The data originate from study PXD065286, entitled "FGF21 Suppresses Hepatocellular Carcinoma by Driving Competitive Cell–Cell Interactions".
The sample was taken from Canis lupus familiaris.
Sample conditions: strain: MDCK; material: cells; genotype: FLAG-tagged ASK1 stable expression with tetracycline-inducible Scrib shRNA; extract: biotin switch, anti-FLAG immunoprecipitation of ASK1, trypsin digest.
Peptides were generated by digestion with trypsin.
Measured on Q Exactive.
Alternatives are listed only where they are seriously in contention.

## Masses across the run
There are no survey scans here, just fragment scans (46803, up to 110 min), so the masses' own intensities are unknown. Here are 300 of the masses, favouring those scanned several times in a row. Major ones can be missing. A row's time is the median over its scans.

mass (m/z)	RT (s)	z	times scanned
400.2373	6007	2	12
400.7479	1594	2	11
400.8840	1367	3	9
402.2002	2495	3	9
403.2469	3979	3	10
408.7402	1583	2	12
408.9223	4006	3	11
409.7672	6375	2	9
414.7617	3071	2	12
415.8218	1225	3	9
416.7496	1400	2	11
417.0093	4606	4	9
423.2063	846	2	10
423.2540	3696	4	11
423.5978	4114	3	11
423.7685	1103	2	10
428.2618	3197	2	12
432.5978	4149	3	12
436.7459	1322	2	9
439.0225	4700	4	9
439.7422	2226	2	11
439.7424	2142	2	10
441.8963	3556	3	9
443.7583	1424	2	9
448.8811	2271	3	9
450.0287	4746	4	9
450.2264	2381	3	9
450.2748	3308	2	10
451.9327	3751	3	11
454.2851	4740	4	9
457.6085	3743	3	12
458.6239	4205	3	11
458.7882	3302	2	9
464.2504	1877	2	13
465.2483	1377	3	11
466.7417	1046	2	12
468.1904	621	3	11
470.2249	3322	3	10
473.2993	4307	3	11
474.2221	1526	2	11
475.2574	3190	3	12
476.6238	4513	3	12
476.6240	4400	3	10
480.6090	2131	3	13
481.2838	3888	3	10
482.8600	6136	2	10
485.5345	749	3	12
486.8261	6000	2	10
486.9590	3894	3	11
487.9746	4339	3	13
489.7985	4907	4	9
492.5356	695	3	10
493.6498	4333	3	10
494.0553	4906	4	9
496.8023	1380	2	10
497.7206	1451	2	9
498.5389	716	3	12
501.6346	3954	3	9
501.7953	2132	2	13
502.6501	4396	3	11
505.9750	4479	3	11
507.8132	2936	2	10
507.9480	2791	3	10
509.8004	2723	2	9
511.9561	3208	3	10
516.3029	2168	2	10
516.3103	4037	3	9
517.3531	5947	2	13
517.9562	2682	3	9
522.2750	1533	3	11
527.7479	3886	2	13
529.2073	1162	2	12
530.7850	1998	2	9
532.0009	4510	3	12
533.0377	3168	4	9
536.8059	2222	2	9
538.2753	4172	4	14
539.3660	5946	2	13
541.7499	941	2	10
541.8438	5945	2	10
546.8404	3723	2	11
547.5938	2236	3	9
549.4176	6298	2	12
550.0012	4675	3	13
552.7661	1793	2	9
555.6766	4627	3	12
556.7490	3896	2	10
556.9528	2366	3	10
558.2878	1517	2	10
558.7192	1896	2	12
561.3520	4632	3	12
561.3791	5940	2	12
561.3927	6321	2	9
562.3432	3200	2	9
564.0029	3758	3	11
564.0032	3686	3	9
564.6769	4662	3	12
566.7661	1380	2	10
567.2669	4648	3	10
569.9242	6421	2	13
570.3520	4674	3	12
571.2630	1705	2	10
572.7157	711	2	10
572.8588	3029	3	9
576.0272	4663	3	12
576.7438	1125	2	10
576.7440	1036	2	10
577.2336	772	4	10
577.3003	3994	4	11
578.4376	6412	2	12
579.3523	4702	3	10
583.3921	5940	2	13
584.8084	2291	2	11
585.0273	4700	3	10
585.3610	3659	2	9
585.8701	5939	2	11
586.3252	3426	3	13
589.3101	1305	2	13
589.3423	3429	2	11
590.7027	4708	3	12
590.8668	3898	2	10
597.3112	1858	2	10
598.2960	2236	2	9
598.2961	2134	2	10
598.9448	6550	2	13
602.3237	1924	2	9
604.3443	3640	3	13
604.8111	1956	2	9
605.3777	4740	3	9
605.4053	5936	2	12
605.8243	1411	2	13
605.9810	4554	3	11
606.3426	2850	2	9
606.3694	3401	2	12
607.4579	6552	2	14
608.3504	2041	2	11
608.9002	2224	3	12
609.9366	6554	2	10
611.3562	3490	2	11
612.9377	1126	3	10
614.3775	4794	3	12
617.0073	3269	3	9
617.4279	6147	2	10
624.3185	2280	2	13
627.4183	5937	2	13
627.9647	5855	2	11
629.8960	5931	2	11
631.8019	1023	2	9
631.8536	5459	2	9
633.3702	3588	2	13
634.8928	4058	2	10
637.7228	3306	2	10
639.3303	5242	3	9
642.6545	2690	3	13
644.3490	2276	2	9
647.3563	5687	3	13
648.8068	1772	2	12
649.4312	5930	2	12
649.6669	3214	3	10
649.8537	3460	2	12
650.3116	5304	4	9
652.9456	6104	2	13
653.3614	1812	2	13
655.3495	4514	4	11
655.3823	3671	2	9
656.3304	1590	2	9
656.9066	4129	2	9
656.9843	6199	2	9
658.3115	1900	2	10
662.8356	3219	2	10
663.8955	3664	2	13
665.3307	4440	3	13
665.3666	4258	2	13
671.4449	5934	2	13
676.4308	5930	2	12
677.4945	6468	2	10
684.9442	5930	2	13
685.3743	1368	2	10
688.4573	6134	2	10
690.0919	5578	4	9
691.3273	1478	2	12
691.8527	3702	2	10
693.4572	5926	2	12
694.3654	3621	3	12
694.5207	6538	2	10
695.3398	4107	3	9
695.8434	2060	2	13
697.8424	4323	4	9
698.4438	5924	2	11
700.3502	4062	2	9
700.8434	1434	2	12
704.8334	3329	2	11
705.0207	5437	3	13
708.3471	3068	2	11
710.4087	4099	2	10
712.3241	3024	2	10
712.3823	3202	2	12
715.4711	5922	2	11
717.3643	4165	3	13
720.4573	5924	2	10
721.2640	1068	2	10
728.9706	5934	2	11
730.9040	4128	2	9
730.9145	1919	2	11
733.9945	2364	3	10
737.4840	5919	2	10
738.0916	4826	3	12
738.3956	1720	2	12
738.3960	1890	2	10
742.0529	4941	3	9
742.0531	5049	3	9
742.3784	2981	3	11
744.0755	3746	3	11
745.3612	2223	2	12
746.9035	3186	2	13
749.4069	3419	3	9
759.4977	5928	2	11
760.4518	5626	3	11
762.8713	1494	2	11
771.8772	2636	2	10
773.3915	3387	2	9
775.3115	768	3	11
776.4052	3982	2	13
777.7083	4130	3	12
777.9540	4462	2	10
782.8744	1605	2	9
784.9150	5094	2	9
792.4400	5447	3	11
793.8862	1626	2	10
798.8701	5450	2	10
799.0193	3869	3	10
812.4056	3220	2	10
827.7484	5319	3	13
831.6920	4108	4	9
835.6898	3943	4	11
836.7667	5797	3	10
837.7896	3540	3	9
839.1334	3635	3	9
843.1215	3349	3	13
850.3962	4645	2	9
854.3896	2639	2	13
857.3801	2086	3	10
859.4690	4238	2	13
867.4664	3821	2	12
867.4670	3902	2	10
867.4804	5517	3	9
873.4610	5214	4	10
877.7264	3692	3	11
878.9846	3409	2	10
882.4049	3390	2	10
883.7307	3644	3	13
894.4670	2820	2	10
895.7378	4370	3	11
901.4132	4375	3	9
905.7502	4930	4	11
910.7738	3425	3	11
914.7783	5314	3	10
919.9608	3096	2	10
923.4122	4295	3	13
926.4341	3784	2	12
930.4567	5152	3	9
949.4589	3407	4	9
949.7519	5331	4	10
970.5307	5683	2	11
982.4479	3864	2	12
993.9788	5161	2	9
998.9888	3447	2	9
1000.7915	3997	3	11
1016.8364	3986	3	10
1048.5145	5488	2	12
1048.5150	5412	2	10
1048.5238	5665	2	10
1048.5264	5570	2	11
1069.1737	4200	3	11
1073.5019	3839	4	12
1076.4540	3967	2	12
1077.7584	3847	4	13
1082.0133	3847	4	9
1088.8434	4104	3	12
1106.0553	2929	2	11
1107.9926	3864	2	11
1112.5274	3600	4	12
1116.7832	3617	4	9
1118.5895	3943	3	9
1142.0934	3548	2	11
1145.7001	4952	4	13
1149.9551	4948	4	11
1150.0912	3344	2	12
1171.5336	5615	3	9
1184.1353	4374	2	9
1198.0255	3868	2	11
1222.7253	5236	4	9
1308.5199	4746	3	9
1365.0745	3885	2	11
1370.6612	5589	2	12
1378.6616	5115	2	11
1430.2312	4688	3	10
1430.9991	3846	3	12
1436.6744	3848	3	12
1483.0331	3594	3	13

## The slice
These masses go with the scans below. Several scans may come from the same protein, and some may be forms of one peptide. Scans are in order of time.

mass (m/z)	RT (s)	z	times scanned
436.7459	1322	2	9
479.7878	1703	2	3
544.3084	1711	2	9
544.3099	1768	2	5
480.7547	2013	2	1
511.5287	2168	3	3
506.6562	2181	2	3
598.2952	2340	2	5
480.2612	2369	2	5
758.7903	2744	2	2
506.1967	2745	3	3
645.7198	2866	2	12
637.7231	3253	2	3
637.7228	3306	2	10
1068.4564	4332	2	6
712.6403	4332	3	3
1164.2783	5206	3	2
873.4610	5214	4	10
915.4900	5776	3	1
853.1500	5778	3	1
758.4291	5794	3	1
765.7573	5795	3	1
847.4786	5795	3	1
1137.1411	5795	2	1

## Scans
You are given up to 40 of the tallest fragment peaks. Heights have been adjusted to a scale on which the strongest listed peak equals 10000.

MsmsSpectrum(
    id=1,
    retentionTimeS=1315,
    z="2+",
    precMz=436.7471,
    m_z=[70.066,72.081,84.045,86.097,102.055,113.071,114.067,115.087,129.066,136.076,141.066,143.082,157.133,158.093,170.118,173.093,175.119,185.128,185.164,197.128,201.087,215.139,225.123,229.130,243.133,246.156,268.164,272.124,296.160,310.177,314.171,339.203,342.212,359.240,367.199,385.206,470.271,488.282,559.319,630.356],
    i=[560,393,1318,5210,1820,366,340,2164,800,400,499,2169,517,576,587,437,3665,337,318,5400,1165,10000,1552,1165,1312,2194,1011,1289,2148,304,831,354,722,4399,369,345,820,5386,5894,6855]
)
Possible identities:
1. ELAAELAR	0.99
Fragment assignments: 175.119 = y1 | 246.156 = y2 | 359.240 = y3 | 488.282 = y4 | 559.319 = y5 | 630.356 = y6 | 243.133 = b2 | 314.171 = b3 | 385.206 = b4 | 158.093 = y1-NH3 | 229.130 = y2-NH3 | 342.212 = y3-NH3 | 470.271 = y4-H2O | 225.123 = b2-H2O | 296.160 = b3-H2O | 367.199 = b4-H2O | 102.055 = a1 | 215.139 = a2 | 115.087 = internal AA-CO | 143.082 = internal AA | 157.133 = internal LA-CO | 173.093 = internal AE-CO | 185.128 = internal LA | 201.087 = internal AE | 272.124 = internal AAE | 84.045 = imm. E-H2O | 86.097 = imm. L/I

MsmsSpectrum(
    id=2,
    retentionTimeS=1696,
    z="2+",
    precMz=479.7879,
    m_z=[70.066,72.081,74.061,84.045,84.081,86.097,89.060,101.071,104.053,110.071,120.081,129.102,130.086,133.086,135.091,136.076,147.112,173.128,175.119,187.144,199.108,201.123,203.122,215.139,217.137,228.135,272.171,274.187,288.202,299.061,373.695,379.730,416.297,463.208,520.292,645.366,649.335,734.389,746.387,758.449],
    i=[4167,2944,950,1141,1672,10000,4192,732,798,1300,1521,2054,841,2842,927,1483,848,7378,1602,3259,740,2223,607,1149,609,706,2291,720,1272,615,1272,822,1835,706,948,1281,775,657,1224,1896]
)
Possible identities:
1. SILNDIRK	0.95
Fragment assignments: 147.112 = y1 | 416.297 = y3 | 645.366 = y5 | 758.449 = y6 | 379.730 = y6++ | 201.123 = b2 | 129.102 = y1-H2O | 130.086 = y1-NH3 | 173.128 = a2 | 84.081 = imm. K-NH3 | 86.097 = imm. L/I

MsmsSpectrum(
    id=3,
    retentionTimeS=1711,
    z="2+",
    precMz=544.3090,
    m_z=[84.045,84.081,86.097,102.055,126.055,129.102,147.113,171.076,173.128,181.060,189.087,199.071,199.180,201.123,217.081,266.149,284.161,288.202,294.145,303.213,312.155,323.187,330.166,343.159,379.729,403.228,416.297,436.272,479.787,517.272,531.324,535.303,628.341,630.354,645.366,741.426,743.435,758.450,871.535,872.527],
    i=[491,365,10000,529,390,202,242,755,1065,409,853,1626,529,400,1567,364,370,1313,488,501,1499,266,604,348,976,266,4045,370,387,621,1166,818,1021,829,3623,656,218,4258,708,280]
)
Relative to scan 2, the neutral mass is about 129.04 Da heavier. Recurring here: scan 2's y1, y3, y5, y6 and y6++. Moved by the same mass: that scan's b2 to 330.166 (b3 here).
Possible identities:
1. ESILNDIRK	0.99
Fragment assignments: 147.113 = y1 | 303.213 = y2 | 416.297 = y3 | 531.324 = y4 | 645.366 = y5 | 323.187 = y5++ | 758.450 = y6 | 379.729 = y6++ | 871.535 = y7 | 436.272 = y7++ | 479.787 = y8++ | 217.081 = b2 | 330.166 = b3 | 129.102 = y1-H2O | 628.341 = y5-NH3 | 741.426 = y6-NH3 | 199.071 = b2-H2O | 312.155 = b3-H2O | 102.055 = a1 | 189.087 = a2 | 535.303 = p-H2O++ | 173.128 = internal SI-CO | 201.123 = internal SI | 343.159 = internal LND | 84.045 = imm. E-H2O | 84.081 = imm. K-NH3 | 86.097 = imm. L/I

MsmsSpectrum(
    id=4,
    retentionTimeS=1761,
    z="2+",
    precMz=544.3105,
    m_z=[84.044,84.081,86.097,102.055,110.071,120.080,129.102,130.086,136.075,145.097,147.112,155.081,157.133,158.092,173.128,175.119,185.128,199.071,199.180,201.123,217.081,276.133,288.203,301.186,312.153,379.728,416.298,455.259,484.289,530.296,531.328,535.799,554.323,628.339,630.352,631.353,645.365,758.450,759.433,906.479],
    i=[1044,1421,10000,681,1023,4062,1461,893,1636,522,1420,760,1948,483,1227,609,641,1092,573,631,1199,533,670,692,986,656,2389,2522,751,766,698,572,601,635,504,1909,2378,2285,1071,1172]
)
Same precursor as scan 3. Recurring here: scan 3's b2, y1, y3, y4, y5, y6 and y6++.
Possible identities:
1. ESILNDIRK	0.99
Fragment assignments: 147.112 = y1 | 416.298 = y3 | 531.328 = y4 | 645.365 = y5 | 758.450 = y6 | 379.728 = y6++ | 217.081 = b2 | 129.102 = y1-H2O | 130.086 = y1-NH3 | 628.339 = y5-NH3 | 199.071 = b2-H2O | 312.153 = b3-H2O | 102.055 = a1 | 535.799 = p-NH3++ | 173.128 = internal SI-CO | 201.123 = internal SI | 84.044 = imm. E-H2O | 84.081 = imm. K-NH3 | 86.097 = imm. L/I

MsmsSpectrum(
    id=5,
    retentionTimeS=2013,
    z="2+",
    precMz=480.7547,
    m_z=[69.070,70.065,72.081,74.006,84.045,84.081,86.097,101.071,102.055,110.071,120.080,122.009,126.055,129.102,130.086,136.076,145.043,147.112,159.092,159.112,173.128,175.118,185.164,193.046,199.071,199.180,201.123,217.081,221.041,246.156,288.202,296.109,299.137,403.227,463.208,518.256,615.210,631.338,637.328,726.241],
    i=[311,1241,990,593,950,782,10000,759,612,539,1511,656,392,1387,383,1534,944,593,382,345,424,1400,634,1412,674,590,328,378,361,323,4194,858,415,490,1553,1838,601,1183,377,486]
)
Relative to scan 3, this peptide measures about 127.11 Da lighter. The peaks in common include that scan's b2. Moved by the same mass: that scan's y5 to 518.256 (y4 here), y6 to 631.338 (y5 here).
Possible identities:
1. ESILN(deam)DIR	0.99
Fragment assignments: 175.118 = y1 | 288.202 = y2 | 403.227 = y3 | 518.256 = y4 | 631.338 = y5 | 217.081 = b2 | 199.071 = b2-H2O | 102.055 = a1 | 173.128 = internal SI-CO | 201.123 = internal SI | 84.045 = imm. E-H2O | 86.097 = imm. L/I

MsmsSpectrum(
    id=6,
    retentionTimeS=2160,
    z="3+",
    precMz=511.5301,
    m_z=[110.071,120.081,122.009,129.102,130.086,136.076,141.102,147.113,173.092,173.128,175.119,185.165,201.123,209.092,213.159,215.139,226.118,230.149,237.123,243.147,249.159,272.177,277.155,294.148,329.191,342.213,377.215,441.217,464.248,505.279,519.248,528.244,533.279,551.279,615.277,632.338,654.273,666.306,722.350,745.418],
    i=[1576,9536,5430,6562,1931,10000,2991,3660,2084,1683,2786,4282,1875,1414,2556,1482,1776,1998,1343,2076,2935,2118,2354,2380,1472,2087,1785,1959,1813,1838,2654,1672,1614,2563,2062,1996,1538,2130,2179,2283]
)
Possible identities:
1. NKVYC[+45.9877]C[+45.9877]DSSFM[+15.9949]K	0.90
Fragment assignments: 147.113 = y1 | 294.148 = y2 | 441.217 = y3 | 528.244 = y4 | 615.277 = y5 | 243.147 = b2 | 342.213 = b3 | 505.279 = b4 | 654.273 = b5 | 129.102 = y1-H2O | 130.086 = y1-NH3 | 230.149 = y2-CH4SO | 377.215 = y3-CH4SO | 464.248 = y4-CH4SO | 551.279 = y5-CH4SO | 666.306 = y6-CH4SO | 226.118 = b2-NH3 | 120.081 = imm. F | 136.076 = imm. Y

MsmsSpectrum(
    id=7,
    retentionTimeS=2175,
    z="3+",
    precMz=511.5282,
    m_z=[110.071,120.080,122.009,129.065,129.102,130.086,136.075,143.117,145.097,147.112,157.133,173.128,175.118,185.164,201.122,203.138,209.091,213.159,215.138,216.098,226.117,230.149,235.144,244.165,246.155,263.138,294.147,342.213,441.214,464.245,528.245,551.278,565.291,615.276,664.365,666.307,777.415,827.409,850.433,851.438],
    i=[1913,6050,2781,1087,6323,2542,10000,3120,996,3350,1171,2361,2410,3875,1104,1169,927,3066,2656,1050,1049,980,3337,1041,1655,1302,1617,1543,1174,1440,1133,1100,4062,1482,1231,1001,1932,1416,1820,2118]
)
The same precursor as scan 6 and at about the same time. Recurring here: scan 6's b3, y1, y2, y3, y4 and y5.
Possible identities:
1. NKVYC[+45.9877]C[+45.9877]DSSFM[+15.9949]K	0.90
Fragment assignments: 147.112 = y1 | 294.147 = y2 | 441.214 = y3 | 528.245 = y4 | 615.276 = y5 | 342.213 = b3 | 129.102 = y1-H2O | 130.086 = y1-NH3 | 230.149 = y2-CH4SO | 464.245 = y4-CH4SO | 551.278 = y5-CH4SO | 666.307 = y6-CH4SO | 226.117 = b2-NH3 | 120.080 = imm. F | 136.075 = imm. Y

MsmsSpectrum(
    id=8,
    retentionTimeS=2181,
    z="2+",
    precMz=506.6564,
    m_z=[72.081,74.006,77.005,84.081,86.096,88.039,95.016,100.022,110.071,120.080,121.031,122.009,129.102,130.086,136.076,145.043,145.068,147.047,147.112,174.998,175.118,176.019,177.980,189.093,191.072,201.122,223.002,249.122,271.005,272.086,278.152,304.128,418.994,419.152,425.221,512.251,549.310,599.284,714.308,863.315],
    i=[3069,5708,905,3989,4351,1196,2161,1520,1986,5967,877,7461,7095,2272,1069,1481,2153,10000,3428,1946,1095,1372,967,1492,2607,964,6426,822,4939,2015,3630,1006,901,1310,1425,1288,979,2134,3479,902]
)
Possible identities:
1. C[+45.9877]C[+45.9877]DSSFMK	0.90
Fragment assignments: 147.112 = y1 | 278.152 = y2 | 425.221 = y3 | 512.251 = y4 | 599.284 = y5 | 714.308 = y6 | 863.315 = y7 | 129.102 = y1-H2O | 130.086 = y1-NH3 | 122.009 = a1 | 271.005 = a2 | 84.081 = imm. K-NH3 | 88.039 = imm. D | 120.080 = imm. F

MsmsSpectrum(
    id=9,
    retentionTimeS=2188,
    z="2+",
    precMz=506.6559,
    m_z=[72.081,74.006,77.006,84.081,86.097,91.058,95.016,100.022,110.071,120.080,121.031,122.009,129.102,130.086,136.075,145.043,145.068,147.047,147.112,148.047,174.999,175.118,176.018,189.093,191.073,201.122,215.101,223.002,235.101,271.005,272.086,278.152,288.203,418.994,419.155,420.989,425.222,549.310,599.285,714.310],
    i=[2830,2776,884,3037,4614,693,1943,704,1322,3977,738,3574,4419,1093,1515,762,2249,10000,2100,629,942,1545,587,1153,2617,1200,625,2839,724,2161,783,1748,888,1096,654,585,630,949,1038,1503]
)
Same precursor as scan 8 and at about the same time. Shared peaks include that scan's y1, y2, y3, y5 and y6.
Possible identities:
1. C[+45.9877]C[+45.9877]DSSFMK	0.85
Fragment assignments: 147.112 = y1 | 278.152 = y2 | 425.222 = y3 | 599.285 = y5 | 714.310 = y6 | 129.102 = y1-H2O | 130.086 = y1-NH3 | 122.009 = a1 | 271.005 = a2 | 84.081 = imm. K-NH3 | 120.080 = imm. F

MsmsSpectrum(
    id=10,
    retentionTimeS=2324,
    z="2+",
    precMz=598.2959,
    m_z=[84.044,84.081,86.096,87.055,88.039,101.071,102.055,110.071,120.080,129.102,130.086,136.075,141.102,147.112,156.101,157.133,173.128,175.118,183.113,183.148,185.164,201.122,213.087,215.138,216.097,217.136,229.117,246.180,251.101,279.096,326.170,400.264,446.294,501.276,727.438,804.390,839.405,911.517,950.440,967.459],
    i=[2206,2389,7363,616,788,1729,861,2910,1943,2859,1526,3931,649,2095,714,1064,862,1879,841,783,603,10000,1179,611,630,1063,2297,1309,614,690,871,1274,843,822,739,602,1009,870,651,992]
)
Possible identities:
1. DIQDYDSIVK	0.99
Fragment assignments: 147.112 = y1 | 246.180 = y2 | 446.294 = y4 | 839.405 = y7 | 967.459 = y8 | 229.117 = b2 | 129.102 = y1-H2O | 130.086 = y1-NH3 | 950.440 = y8-NH3 | 88.039 = a1 | 201.122 = a2 | 251.101 = internal DY-CO | 279.096 = internal DY | 84.044 = imm. Q-NH3 | 84.081 = imm. K-NH3 | 86.096 = imm. L/I | 101.071 = imm. Q | 136.075 = imm. Y

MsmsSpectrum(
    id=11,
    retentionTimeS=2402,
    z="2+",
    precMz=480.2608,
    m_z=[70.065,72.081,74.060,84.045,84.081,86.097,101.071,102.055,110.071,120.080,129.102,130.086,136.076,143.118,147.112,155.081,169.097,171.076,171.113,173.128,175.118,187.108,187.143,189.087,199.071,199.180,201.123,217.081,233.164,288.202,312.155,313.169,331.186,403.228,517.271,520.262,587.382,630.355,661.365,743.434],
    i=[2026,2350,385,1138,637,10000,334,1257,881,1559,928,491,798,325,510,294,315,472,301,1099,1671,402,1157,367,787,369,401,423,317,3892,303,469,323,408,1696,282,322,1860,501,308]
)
Relative to scan 5, the neutral mass is about 0.99 Da lighter. Recurring here: that scan's b2, y1, y2 and y3. Shifted by that mass: that scan's y4 to 517.271, y5 to 630.355.
Possible identities:
1. ESILNDIR	0.99
Fragment assignments: 175.118 = y1 | 288.202 = y2 | 403.228 = y3 | 517.271 = y4 | 630.355 = y5 | 743.434 = y6 | 217.081 = b2 | 199.071 = b2-H2O | 312.155 = b3-H2O | 102.055 = a1 | 189.087 = a2 | 173.128 = internal SI-CO | 201.123 = internal SI | 84.045 = imm. E-H2O | 86.097 = imm. L/I

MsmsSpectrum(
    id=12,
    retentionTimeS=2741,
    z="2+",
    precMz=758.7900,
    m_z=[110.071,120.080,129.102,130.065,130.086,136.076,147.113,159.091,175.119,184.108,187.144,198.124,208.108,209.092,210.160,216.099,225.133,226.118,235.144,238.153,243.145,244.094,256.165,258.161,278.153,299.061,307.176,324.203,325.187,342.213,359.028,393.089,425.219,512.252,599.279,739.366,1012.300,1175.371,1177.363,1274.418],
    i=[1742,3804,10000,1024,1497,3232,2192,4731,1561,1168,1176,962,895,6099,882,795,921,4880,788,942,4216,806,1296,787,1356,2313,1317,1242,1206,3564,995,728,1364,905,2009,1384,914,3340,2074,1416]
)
Against scan 7, the neutral mass is about 16.00 Da lighter. The peaks in common include scan 7's b3 and y1. Shifted by that mass: that scan's y2 to 278.153, y3 to 425.219, y4 to 512.252, y5 to 599.279.
Possible identities:
1. NKVYC[+45.9877]C[+45.9877]DSSFMK	0.90
Fragment assignments: 147.113 = y1 | 278.153 = y2 | 425.219 = y3 | 512.252 = y4 | 599.279 = y5 | 1012.300 = y8 | 1175.371 = y9 | 1274.418 = y10 | 243.145 = b2 | 342.213 = b3 | 129.102 = y1-H2O | 130.086 = y1-NH3 | 225.133 = b2-H2O | 226.118 = b2-NH3 | 324.203 = b3-H2O | 325.187 = b3-NH3 | 120.080 = imm. F | 136.076 = imm. Y

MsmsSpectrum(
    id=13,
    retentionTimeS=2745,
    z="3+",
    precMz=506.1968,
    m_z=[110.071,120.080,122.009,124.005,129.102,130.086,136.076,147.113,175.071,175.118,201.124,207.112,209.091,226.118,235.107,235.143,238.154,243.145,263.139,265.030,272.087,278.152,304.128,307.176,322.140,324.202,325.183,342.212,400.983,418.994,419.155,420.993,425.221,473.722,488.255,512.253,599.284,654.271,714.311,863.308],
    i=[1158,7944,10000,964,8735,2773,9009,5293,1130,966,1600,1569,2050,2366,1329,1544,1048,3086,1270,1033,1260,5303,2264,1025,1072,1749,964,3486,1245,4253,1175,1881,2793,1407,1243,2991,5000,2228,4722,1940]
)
Same neutral mass as scan 12, at another charge and at about the same time. The peaks in common include scan 12's b2, b3, y1, y2, y3, y4 and y5.
Possible identities:
1. NKVYC[+45.9877]C[+45.9877]DSSFMK	0.90
Fragment assignments: 147.113 = y1 | 278.152 = y2 | 425.221 = y3 | 512.253 = y4 | 599.284 = y5 | 714.311 = y6 | 863.308 = y7 | 243.145 = b2 | 342.212 = b3 | 654.271 = b5 | 129.102 = y1-H2O | 130.086 = y1-NH3 | 226.118 = b2-NH3 | 324.202 = b3-H2O | 325.183 = b3-NH3 | 175.071 = internal SS | 207.112 = internal SF-CO | 235.107 = internal SF | 235.143 = internal VY-CO | 263.139 = internal VY | 265.030 = internal C[+45.9877]D | 304.128 = internal SSF-H2O | 322.140 = internal SSF | 120.080 = imm. F | 136.076 = imm. Y

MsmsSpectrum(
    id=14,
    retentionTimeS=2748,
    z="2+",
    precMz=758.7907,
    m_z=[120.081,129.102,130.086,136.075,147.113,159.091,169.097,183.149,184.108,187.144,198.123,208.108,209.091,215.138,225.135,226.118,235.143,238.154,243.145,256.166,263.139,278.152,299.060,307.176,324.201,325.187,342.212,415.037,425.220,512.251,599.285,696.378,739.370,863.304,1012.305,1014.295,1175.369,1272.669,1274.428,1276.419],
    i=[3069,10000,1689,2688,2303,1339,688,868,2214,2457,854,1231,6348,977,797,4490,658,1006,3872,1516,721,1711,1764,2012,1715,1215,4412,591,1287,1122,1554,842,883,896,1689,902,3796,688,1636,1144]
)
The same precursor as scan 12 and at about the same time. Shared peaks include scan 12's y1, y2, y3, y4, y5, y8, y9 and y10.
Possible identities:
1. NKVYC[+45.9877]C[+45.9877]DSSFMK	0.90
Fragment assignments: 147.113 = y1 | 278.152 = y2 | 425.220 = y3 | 512.251 = y4 | 599.285 = y5 | 863.304 = y7 | 1012.305 = y8 | 1175.369 = y9 | 1274.428 = y10 | 243.145 = b2 | 342.212 = b3 | 129.102 = y1-H2O | 130.086 = y1-NH3 | 225.135 = b2-H2O | 226.118 = b2-NH3 | 324.201 = b3-H2O | 325.187 = b3-NH3 | 235.143 = internal VY-CO | 263.139 = internal VY | 120.081 = imm. F | 136.075 = imm. Y

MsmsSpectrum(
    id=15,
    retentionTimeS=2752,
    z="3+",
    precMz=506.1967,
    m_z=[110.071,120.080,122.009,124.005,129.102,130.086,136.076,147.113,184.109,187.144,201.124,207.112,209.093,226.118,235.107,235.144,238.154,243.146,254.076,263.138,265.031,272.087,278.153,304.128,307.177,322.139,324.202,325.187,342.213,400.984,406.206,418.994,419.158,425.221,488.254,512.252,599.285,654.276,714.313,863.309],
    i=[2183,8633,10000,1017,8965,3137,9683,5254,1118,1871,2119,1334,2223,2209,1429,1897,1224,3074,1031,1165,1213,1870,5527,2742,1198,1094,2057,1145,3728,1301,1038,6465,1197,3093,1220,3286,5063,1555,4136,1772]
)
Same precursor as scan 13 and at about the same time. Recurring here: that scan's b5, y1, y2, y3, y4, y5, y6 and y7.
Possible identities:
1. NKVYC[+45.9877]C[+45.9877]DSSFMK	0.90
Fragment assignments: 147.113 = y1 | 278.153 = y2 | 425.221 = y3 | 512.252 = y4 | 599.285 = y5 | 714.313 = y6 | 863.309 = y7 | 243.146 = b2 | 342.213 = b3 | 654.276 = b5 | 129.102 = y1-H2O | 130.086 = y1-NH3 | 226.118 = b2-NH3 | 324.202 = b3-H2O | 325.187 = b3-NH3 | 488.254 = b4-NH3 | 207.112 = internal SF-CO | 235.107 = internal SF | 235.144 = internal VY-CO | 263.138 = internal VY | 265.031 = internal C[+45.9877]D | 304.128 = internal SSF-H2O | 322.139 = internal SSF | 120.080 = imm. F | 136.076 = imm. Y

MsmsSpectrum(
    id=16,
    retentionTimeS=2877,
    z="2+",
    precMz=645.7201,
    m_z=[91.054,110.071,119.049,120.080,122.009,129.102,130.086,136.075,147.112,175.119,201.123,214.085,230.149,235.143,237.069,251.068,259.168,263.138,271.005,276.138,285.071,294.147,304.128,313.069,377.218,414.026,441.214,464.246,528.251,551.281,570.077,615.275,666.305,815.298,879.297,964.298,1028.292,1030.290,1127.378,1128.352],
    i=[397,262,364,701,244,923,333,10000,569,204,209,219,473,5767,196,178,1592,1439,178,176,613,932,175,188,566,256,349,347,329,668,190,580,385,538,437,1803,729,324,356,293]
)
Compared with scan 7, the neutral mass is about 242.14 Da lighter. Recurring here: that scan's y1, y2, y3, y4 and y5.
Possible identities:
1. VYC[+45.9877]C[+45.9877]DSSFM[+15.9949]K	0.90
Fragment assignments: 147.112 = y1 | 294.147 = y2 | 441.214 = y3 | 528.251 = y4 | 615.275 = y5 | 879.297 = y7 | 1028.292 = y8 | 263.138 = b2 | 129.102 = y1-H2O | 130.086 = y1-NH3 | 230.149 = y2-CH4SO | 276.138 = y2-H2O | 377.218 = y3-CH4SO | 464.246 = y4-CH4SO | 551.281 = y5-CH4SO | 666.305 = y6-CH4SO | 815.298 = y7-CH4SO | 964.298 = y8-CH4SO | 235.143 = a2 | 285.071 = internal YC[+45.9877]-CO | 313.069 = internal YC[+45.9877] | 414.026 = internal C[+45.9877]C[+45.9877]D | 120.080 = imm. F | 136.075 = imm. Y

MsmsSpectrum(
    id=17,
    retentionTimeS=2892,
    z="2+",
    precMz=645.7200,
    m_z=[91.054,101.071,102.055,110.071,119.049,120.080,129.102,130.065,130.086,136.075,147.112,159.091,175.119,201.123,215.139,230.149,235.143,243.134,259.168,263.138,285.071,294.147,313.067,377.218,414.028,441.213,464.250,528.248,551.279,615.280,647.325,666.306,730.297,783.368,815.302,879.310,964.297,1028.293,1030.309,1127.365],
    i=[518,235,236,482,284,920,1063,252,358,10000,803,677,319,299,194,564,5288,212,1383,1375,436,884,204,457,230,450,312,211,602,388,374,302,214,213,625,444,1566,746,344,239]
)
Same precursor as scan 16 and at about the same time. Shared peaks include that scan's b2, y1, y2, y3, y4, y5, y7 and y8.
Possible identities:
1. VYC[+45.9877]C[+45.9877]DSSFM[+15.9949]K	0.90
Fragment assignments: 147.112 = y1 | 294.147 = y2 | 441.213 = y3 | 528.248 = y4 | 615.280 = y5 | 730.297 = y6 | 879.310 = y7 | 1028.293 = y8 | 263.138 = b2 | 129.102 = y1-H2O | 130.086 = y1-NH3 | 230.149 = y2-CH4SO | 377.218 = y3-CH4SO | 464.250 = y4-CH4SO | 551.279 = y5-CH4SO | 666.306 = y6-CH4SO | 815.302 = y7-CH4SO | 964.297 = y8-CH4SO | 1127.365 = y9-CH4SO | 235.143 = a2 | 285.071 = internal YC[+45.9877]-CO | 313.067 = internal YC[+45.9877] | 414.028 = internal C[+45.9877]C[+45.9877]D | 120.080 = imm. F | 136.075 = imm. Y

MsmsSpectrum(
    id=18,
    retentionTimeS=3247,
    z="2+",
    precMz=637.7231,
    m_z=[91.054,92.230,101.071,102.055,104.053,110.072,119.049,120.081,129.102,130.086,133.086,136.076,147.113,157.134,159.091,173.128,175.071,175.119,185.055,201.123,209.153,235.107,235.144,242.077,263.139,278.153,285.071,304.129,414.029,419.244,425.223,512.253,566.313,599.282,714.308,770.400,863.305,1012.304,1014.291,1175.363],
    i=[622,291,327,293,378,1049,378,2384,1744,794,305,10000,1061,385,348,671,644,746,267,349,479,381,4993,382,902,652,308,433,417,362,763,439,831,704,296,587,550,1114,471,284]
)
Compared with scan 17, the neutral mass is about 15.99 Da lighter. Recurring here: that scan's b2 and y1. Moved by the same mass: that scan's y2 to 278.153, y3 to 425.223, y4 to 512.253, y5 to 599.282, y6 to 714.308.
Possible identities:
1. VYC[+45.9877]C[+45.9877]DSSFMK	0.90
Fragment assignments: 147.113 = y1 | 278.153 = y2 | 425.223 = y3 | 512.253 = y4 | 599.282 = y5 | 714.308 = y6 | 863.305 = y7 | 1012.304 = y8 | 1175.363 = y9 | 263.139 = b2 | 129.102 = y1-H2O | 130.086 = y1-NH3 | 235.144 = a2 | 175.071 = internal SS | 235.107 = internal SF | 414.029 = internal C[+45.9877]C[+45.9877]D | 104.053 = imm. M | 120.081 = imm. F | 136.076 = imm. Y

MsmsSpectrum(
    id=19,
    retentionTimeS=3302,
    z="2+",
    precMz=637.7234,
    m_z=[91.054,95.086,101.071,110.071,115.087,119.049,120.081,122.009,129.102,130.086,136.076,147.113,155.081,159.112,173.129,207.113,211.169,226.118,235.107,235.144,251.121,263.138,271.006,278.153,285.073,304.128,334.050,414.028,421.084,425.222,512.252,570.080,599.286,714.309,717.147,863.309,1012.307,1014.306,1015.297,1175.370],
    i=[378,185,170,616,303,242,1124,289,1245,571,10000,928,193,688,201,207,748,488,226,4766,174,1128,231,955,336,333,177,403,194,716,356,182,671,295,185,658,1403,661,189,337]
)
Same precursor as scan 18. Shared peaks include scan 18's y2, y3, y4, y5, y6, y7, y8 and y9.
Possible identities:
1. VYC[+45.9877]C[+45.9877]DSSFMK	0.90
Fragment assignments: 147.113 = y1 | 278.153 = y2 | 425.222 = y3 | 512.252 = y4 | 599.286 = y5 | 714.309 = y6 | 863.309 = y7 | 1012.307 = y8 | 1175.370 = y9 | 263.138 = b2 | 129.102 = y1-H2O | 130.086 = y1-NH3 | 235.144 = a2 | 207.113 = internal SF-CO | 235.107 = internal SF | 414.028 = internal C[+45.9877]C[+45.9877]D | 120.081 = imm. F | 136.076 = imm. Y

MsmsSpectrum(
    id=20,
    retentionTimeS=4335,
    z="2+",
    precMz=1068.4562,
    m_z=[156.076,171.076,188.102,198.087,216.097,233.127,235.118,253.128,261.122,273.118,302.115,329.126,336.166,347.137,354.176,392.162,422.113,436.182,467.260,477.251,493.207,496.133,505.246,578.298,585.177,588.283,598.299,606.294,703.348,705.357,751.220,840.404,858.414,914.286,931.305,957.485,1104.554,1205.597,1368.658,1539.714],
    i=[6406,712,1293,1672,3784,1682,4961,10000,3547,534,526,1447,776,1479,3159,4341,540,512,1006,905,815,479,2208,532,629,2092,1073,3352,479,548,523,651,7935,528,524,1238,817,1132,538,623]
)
Possible identities:
1. NTMC[+45.9877]TGNYTFVPYMITPH	0.90
Fragment assignments: 156.076 = y1 | 253.128 = y2 | 354.176 = y3 | 467.260 = y4 | 598.299 = y5 | 858.414 = y7 | 957.485 = y8 | 1104.554 = y9 | 1205.597 = y10 | 1368.658 = y11 | 1539.714 = y13 | 216.097 = b2 | 347.137 = b3 | 496.133 = b4 | 931.305 = b8 | 235.118 = y2-H2O | 336.166 = y3-H2O | 840.404 = y7-H2O | 198.087 = b2-H2O | 329.126 = b3-H2O | 751.220 = b7-NH3 | 914.286 = b8-NH3 | 188.102 = a2 | 233.127 = internal PY-CO | 261.122 = internal PY | 273.118 = internal TGN | 392.162 = internal PYM | 422.113 = internal C[+45.9877]TGN | 436.182 = internal TGNY | 505.246 = internal PYMI | 606.294 = internal PYMIT | 703.348 = internal PYMITP

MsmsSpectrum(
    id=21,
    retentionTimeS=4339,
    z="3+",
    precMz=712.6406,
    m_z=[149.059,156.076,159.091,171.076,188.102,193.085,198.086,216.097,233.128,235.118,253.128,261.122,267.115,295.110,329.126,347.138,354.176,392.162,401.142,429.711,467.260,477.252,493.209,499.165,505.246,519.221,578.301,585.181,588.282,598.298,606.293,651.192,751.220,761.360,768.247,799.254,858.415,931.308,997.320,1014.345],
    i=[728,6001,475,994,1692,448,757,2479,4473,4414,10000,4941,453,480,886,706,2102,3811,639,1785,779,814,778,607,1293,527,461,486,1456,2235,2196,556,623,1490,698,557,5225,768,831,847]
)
Same neutral mass as scan 20, in a different charge state and at about the same time. Shared peaks include that scan's b3, b8, y1, y2, y3, y4, y5 and y7.
Possible identities:
1. NTMC[+45.9877]TGNYTFVPYMITPH	0.90
Fragment assignments: 156.076 = y1 | 253.128 = y2 | 354.176 = y3 | 467.260 = y4 | 598.298 = y5 | 761.360 = y6 | 858.415 = y7 | 429.711 = y7++ | 216.097 = b2 | 347.138 = b3 | 768.247 = b7 | 931.308 = b8 | 235.118 = y2-H2O | 198.086 = b2-H2O | 329.126 = b3-H2O | 751.220 = b7-NH3 | 1014.345 = b9-H2O | 188.102 = a2 | 233.128 = internal PY-CO | 261.122 = internal PY | 267.115 = internal YM-CO | 295.110 = internal YM | 392.162 = internal PYM | 505.246 = internal PYMI | 606.293 = internal PYMIT

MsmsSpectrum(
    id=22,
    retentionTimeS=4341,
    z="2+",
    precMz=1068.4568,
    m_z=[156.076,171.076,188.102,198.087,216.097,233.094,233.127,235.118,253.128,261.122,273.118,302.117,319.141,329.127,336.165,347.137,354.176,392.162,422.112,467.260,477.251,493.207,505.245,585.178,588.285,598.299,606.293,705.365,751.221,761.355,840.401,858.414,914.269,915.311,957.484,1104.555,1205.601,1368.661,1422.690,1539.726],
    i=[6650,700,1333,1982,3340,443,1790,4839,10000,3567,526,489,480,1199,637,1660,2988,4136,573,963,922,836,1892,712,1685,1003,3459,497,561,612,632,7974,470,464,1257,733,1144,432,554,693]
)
Same neutral mass as scan 21, in a different charge state and at about the same time. The peaks in common include that scan's b3, y1, y2, y3, y4, y5, y6 and y7.
Possible identities:
1. NTMC[+45.9877]TGNYTFVPYMITPH	0.90
Fragment assignments: 156.076 = y1 | 253.128 = y2 | 354.176 = y3 | 467.260 = y4 | 598.299 = y5 | 761.355 = y6 | 858.414 = y7 | 957.484 = y8 | 1104.555 = y9 | 1205.601 = y10 | 1368.661 = y11 | 1539.726 = y13 | 216.097 = b2 | 347.137 = b3 | 235.118 = y2-H2O | 336.165 = y3-H2O | 840.401 = y7-H2O | 198.087 = b2-H2O | 329.127 = b3-H2O | 751.221 = b7-NH3 | 188.102 = a2 | 319.141 = a3 | 233.094 = internal TM | 233.127 = internal PY-CO | 261.122 = internal PY | 273.118 = internal TGN | 392.162 = internal PYM | 422.112 = internal C[+45.9877]TGN | 505.245 = internal PYMI | 606.293 = internal PYMIT

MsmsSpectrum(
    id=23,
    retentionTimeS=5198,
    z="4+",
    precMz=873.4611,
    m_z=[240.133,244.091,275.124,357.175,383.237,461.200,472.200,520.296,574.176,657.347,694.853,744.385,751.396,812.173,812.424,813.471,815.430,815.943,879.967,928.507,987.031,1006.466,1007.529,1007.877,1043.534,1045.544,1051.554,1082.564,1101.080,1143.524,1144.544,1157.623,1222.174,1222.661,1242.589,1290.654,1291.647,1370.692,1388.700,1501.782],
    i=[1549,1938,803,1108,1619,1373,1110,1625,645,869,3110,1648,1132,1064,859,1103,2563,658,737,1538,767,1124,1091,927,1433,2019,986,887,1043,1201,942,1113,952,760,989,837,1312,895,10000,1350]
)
Possible identities:
1. DIQDYDSIVKLVETLEKLPTFDLASHHHVK	0.99
Fragment assignments: 383.237 = y3 | 520.296 = y4 | 657.347 = y5 | 744.385 = y6 | 815.430 = y7 | 928.507 = y8 | 1043.534 = y9 | 1291.647 = y11 | 1388.700 = y12 | 694.853 = y12++ | 1501.782 = y13 | 751.396 = y13++ | 879.967 = y15++ | 987.031 = y17++ | 1051.554 = y18++ | 1101.080 = y19++ | 1157.623 = y20++ | 1045.544 = y27+++ | 357.175 = b3 | 472.200 = b4 | 1290.654 = b11 | 1370.692 = y12-H2O | 244.091 = internal QD | 275.124 = internal HH | 461.200 = internal PTFD

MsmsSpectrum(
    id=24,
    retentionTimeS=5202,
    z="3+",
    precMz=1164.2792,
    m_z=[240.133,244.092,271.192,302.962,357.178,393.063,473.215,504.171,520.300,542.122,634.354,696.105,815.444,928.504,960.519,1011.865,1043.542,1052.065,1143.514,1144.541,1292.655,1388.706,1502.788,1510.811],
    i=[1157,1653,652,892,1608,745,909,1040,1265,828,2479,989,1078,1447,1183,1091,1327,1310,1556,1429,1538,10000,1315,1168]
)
Same neutral mass as scan 23, in a different charge state and at about the same time. Shared peaks include that scan's b3, y4, y8, y9 and y12.
Possible identities:
1. DIQDYDSIVKLVETLEKLPTFDLASHHHVK	0.60
Fragment assignments: 520.300 = y4 | 928.504 = y8 | 1043.542 = y9 | 1388.706 = y12 | 815.444 = y14++ | 357.178 = b3 | 1052.065 = b18++ | 244.092 = internal QD

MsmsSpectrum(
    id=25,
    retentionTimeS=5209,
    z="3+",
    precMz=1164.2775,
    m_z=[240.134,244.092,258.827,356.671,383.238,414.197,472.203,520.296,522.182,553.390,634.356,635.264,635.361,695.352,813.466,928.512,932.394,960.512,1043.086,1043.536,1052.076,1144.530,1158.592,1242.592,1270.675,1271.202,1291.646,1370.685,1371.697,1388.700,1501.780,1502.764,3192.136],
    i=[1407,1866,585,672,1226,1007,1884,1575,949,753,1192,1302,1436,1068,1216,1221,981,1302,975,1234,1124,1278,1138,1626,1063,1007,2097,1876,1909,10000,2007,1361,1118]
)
Same neutral mass as scan 23, in a different charge state and at about the same time. The peaks in common include scan 23's b4, y3, y4, y8, y9, y11, y12 and y13.
Possible identities:
1. DIQDYDSIVKLVETLEKLPTFDLASHHHVK	0.90
Fragment assignments: 383.238 = y3 | 520.296 = y4 | 928.512 = y8 | 1043.536 = y9 | 1291.646 = y11 | 1388.700 = y12 | 1501.780 = y13 | 1271.202 = y22++ | 472.203 = b4 | 635.264 = b5 | 1052.076 = b18++ | 1370.685 = y12-H2O | 932.394 = b8-H2O | 1371.697 = b12-H2O | 1158.592 = p-NH3+++ | 244.092 = internal QD | 522.182 = internal QDYD

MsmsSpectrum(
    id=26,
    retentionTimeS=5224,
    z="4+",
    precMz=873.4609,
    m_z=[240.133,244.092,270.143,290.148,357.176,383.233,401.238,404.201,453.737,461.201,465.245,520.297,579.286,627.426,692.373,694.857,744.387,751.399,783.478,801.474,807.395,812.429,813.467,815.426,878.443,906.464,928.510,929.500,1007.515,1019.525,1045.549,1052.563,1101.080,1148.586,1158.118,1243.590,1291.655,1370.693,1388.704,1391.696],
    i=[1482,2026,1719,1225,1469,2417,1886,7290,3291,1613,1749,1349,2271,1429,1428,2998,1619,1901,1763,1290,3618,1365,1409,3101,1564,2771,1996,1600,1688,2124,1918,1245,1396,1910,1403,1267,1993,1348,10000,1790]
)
Same precursor as scan 23 and at about the same time. Recurring here: that scan's y7, y8, y11, y12, y12++, y13++, y19++ and y27+++.
Possible identities:
1. DIQDYDSIVKLVETLEKLPTFDLASHHHVK	0.90
Fragment assignments: 383.233 = y3 | 520.297 = y4 | 744.387 = y6 | 815.426 = y7 | 928.510 = y8 | 1291.655 = y11 | 1388.704 = y12 | 694.857 = y12++ | 751.399 = y13++ | 1101.080 = y19++ | 1045.549 = y27+++ | 357.176 = b3 | 1370.693 = y12-H2O | 461.201 = internal PTFD

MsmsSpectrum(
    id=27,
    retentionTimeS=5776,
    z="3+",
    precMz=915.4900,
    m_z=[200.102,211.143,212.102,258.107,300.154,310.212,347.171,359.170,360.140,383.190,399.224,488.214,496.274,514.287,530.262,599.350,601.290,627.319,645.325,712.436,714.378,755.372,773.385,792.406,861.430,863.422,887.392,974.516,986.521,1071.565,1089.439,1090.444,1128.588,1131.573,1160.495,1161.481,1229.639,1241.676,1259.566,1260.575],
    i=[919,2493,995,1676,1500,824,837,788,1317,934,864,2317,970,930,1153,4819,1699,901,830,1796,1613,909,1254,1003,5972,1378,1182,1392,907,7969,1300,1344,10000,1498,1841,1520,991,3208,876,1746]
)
Possible identities:
1. GLTELMQP[+15.9949]NFELLLGPIC[+45.9877]LPLVDR via the M+1 peak	0.85
Fragment assignments: 599.350 = y5 | 712.436 = y6 | 861.430 = y7 | 974.516 = y8 | 1071.565 = y9 | 1128.588 = y10 | 1241.676 = y11 | 514.287 = b5 | 645.325 = b6 | 773.385 = b7 | 383.190 = b4-H2O | 496.274 = b5-H2O | 627.319 = b6-H2O | 755.372 = b7-H2O | 1259.566 = b11-NH3 | 211.143 = internal PI | 310.212 = internal PLV | 360.140 = internal PIC[+45.9877] | 1260.575 = b11-NH3 iso1

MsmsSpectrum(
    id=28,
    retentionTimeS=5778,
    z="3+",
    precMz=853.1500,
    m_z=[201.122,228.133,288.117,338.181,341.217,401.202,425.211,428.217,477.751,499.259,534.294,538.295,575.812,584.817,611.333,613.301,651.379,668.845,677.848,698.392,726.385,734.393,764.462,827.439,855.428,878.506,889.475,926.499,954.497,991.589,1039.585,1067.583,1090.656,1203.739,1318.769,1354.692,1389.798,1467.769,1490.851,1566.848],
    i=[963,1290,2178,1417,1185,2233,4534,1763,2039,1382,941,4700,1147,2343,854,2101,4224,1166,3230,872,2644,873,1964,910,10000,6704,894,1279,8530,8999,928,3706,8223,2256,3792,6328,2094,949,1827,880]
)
Possible identities:
1. QRVDNIEVLTADIVINLLLSYR	0.98
Fragment assignments: 338.181 = y2 | 425.211 = y3 | 538.295 = y4 | 651.379 = y5 | 764.462 = y6 | 878.506 = y7 | 991.589 = y8 | 1090.656 = y9 | 1203.739 = y10 | 1318.769 = y11 | 1389.798 = y12 | 1490.851 = y13 | 499.259 = b4 | 613.301 = b5 | 726.385 = b6 | 855.428 = b7 | 428.217 = b7++ | 954.497 = b8 | 477.751 = b8++ | 1067.583 = b9 | 534.294 = b9++ | 584.817 = b10++ | 1354.692 = b12 | 677.848 = b12++ | 1467.769 = b13 | 734.393 = b13++ | 1566.848 = b14 | 575.812 = b10-H2O++ | 611.333 = b11-H2O++ | 668.845 = b12-H2O++ | 698.392 = a6 | 926.499 = a8 | 1039.585 = a9 | 201.122 = internal LS | 228.133 = internal NI | 288.117 = internal TAD | 341.217 = internal INL | 401.202 = internal LTAD

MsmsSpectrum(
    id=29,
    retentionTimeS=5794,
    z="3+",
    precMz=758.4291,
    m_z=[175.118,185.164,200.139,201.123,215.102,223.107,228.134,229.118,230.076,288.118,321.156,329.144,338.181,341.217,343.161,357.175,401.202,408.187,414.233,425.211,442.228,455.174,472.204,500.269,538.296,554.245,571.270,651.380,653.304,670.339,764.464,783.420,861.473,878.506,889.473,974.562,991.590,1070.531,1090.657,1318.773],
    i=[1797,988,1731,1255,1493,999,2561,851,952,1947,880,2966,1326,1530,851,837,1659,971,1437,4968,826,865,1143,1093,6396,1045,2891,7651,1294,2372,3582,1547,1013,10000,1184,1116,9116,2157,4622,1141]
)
Relative to scan 28, the neutral mass is about 284.16 Da lighter. Recurring here: scan 28's y3, y4, y5, y6, y7, y8, y9 and y11. Shifted by that mass: that scan's b4 to 215.102 (b2 here), b5 to 329.144 (b3 here), b6 to 442.228 (b4 here), b7 to 571.270 (b5 here), b8 to 670.339 (b6 here).
Possible identities:
1. VDNIEVLTADIVINLLLSYR	0.99
Fragment assignments: 175.118 = y1 | 338.181 = y2 | 425.211 = y3 | 538.296 = y4 | 651.380 = y5 | 764.464 = y6 | 878.506 = y7 | 991.590 = y8 | 1090.657 = y9 | 1318.773 = y11 | 215.102 = b2 | 329.144 = b3 | 442.228 = b4 | 571.270 = b5 | 670.339 = b6 | 783.420 = b7 | 1070.531 = b10 | 321.156 = y2-NH3 | 408.187 = y3-NH3 | 861.473 = y7-NH3 | 974.562 = y8-NH3 | 554.245 = b5-NH3 | 414.233 = a4 | 200.139 = internal NI-CO | 201.123 = internal LS | 228.134 = internal NI | 229.118 = internal EV | 230.076 = internal DN | 288.118 = internal TAD | 341.217 = internal INL | 343.161 = internal DNI | 357.175 = internal NIE | 401.202 = internal LTAD | 472.204 = internal DNIE

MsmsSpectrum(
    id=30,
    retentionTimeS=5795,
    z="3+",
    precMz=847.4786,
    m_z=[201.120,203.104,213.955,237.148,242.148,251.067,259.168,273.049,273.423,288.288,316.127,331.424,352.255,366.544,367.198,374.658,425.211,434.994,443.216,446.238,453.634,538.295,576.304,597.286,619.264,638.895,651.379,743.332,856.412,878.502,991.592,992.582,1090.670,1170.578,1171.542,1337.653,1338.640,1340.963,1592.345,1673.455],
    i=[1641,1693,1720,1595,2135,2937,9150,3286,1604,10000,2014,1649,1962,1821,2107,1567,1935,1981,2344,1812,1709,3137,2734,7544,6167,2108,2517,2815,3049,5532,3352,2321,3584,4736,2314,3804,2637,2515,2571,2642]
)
Against scan 28, this peptide measures about 17.01 Da lighter. The peaks in common include scan 28's y3, y4, y5, y7, y8 and y9. Moved by the same mass, divided by the ion's charge: that scan's b10++ to 576.304, b12 to 1337.653.
Possible identities:
1. (pyro)-QRVDNIEVLTADIVINLLLSYR	0.90
Fragment assignments: 425.211 = y3 | 538.295 = y4 | 651.379 = y5 | 878.502 = y7 | 991.592 = y8 | 1090.670 = y9 | 576.304 = b10++ | 1337.653 = b12

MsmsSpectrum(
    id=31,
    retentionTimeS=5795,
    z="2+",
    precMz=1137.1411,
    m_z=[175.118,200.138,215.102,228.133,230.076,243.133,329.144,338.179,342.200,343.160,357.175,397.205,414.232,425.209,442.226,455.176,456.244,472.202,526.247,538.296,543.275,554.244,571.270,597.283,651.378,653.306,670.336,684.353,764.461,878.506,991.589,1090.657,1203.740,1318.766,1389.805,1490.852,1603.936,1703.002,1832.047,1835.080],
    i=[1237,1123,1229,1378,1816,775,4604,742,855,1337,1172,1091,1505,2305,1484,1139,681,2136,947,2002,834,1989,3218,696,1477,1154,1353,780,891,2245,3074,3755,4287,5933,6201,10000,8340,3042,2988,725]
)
The same neutral mass as scan 29, at another charge and at about the same time. Recurring here: that scan's y3, y4, y5, y6, y7, y8, y9 and y11.
Possible identities:
1. VDNIEVLTADIVINLLLSYR	0.99
Fragment assignments: 175.118 = y1 | 338.179 = y2 | 425.209 = y3 | 538.296 = y4 | 651.378 = y5 | 764.461 = y6 | 878.506 = y7 | 991.589 = y8 | 1090.657 = y9 | 1203.740 = y10 | 1318.766 = y11 | 1389.805 = y12 | 1490.852 = y13 | 1603.936 = y14 | 1703.002 = y15 | 1832.047 = y16 | 215.102 = b2 | 329.144 = b3 | 442.226 = b4 | 571.270 = b5 | 670.336 = b6 | 554.244 = b5-NH3 | 653.306 = b6-NH3 | 414.232 = a4 | 543.275 = a5 | 200.138 = internal NI-CO | 228.133 = internal NI | 230.076 = internal DN | 243.133 = internal IE | 342.200 = internal IEV | 343.160 = internal DNI | 357.175 = internal NIE | 456.244 = internal NIEV | 472.202 = internal DNIE

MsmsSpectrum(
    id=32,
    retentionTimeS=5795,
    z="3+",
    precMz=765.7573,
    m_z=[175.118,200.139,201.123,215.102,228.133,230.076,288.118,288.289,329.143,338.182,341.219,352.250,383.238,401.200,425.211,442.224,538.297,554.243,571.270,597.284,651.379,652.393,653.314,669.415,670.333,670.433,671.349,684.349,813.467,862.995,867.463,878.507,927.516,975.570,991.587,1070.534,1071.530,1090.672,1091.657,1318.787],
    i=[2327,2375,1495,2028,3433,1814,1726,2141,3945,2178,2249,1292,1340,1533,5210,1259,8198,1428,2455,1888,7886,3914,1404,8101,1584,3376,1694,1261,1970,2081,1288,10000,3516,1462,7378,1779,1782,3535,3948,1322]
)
Against scan 31, the neutral mass is about 21.98 Da heavier. The peaks in common include that scan's b6, y1, y2, y3, y4, y5, y7 and y8.
Possible identities:
1. VDNIEVLTADIVINLLLSYR plus a sodium ion in place of a proton (+21.982 Da), site not determined	0.90
Fragment assignments: 175.118 = y1 | 338.182 = y2 | 425.211 = y3 | 538.297 = y4 | 651.379 = y5 | 878.507 = y7 | 991.587 = y8 | 813.467 = y14++ | 862.995 = y15++ | 927.516 = y16++ | 215.102 = b2 | 329.143 = b3 | 442.224 = b4 | 571.270 = b5 | 670.333 = b6 | 554.243 = b5-NH3 | 653.314 = b6-NH3 | 200.139 = internal NI-CO | 201.123 = internal LS | 228.133 = internal NI | 230.076 = internal DN | 341.219 = internal INL

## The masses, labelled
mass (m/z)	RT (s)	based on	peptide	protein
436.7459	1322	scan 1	ELAAELAR	MAP3K5
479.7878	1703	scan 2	SILNDIRK	MAP3K5
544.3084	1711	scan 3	ESILNDIRK	MAP3K5
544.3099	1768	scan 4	ESILNDIRK	MAP3K5
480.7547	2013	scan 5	ESILN(deam)DIR	MAP3K5
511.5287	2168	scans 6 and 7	NKVYC[+45.9877]C[+45.9877]DSSFM[+15.9949]K	MAP3K5
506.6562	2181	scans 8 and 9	C[+45.9877]C[+45.9877]DSSFMK	MAP3K5
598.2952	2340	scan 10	DIQDYDSIVK	MAP3K5
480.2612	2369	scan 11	ESILNDIR	MAP3K5
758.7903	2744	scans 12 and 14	NKVYC[+45.9877]C[+45.9877]DSSFMK	MAP3K5
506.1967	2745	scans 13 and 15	NKVYC[+45.9877]C[+45.9877]DSSFMK	MAP3K5
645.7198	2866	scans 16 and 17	VYC[+45.9877]C[+45.9877]DSSFM[+15.9949]K	MAP3K5
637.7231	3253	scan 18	VYC[+45.9877]C[+45.9877]DSSFMK	MAP3K5
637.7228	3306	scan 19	VYC[+45.9877]C[+45.9877]DSSFMK	MAP3K5
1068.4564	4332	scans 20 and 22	NTMC[+45.9877]TGNYTFVPYMITPH	MAP3K5
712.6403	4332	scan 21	NTMC[+45.9877]TGNYTFVPYMITPH	MAP3K5
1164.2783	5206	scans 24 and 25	DIQDYDSIVKLVETLEKLPTFDLASHHHVK	MAP3K5
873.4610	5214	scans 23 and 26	DIQDYDSIVKLVETLEKLPTFDLASHHHVK	MAP3K5
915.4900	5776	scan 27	GLTELMQP[+15.9949]NFELLLGPIC[+45.9877]LPLVDR via the M+1 peak	MAP3K5
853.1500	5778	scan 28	QRVDNIEVLTADIVINLLLSYR	MAP3K5
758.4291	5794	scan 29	VDNIEVLTADIVINLLLSYR	MAP3K5
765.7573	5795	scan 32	VDNIEVLTADIVINLLLSYR, carrying a sodium ion in place of a proton (+21.982 Da) at an undetermined site	MAP3K5
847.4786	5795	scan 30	(pyro)-QRVDNIEVLTADIVINLLLSYR	MAP3K5
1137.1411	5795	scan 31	VDNIEVLTADIVINLLLSYR	MAP3K5

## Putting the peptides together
- Scans 1, 2, 3, 4, 5, 6, 7, 8, 9, 10, 11, 12, 13, 14, 15, 16, 17, 18, 19, 20, 21, 22, 23, 25, 26, 27, 28, 29, 30, 31 and 32: 13 peptides of mitogen-activated protein kinase kinase kinase (MAP3K5, A0A8C0RVK6). These scans cover residues 195-248, 266-274, 283-290 and 293-344 of its 1366 residues. Scan 24 may belong here too.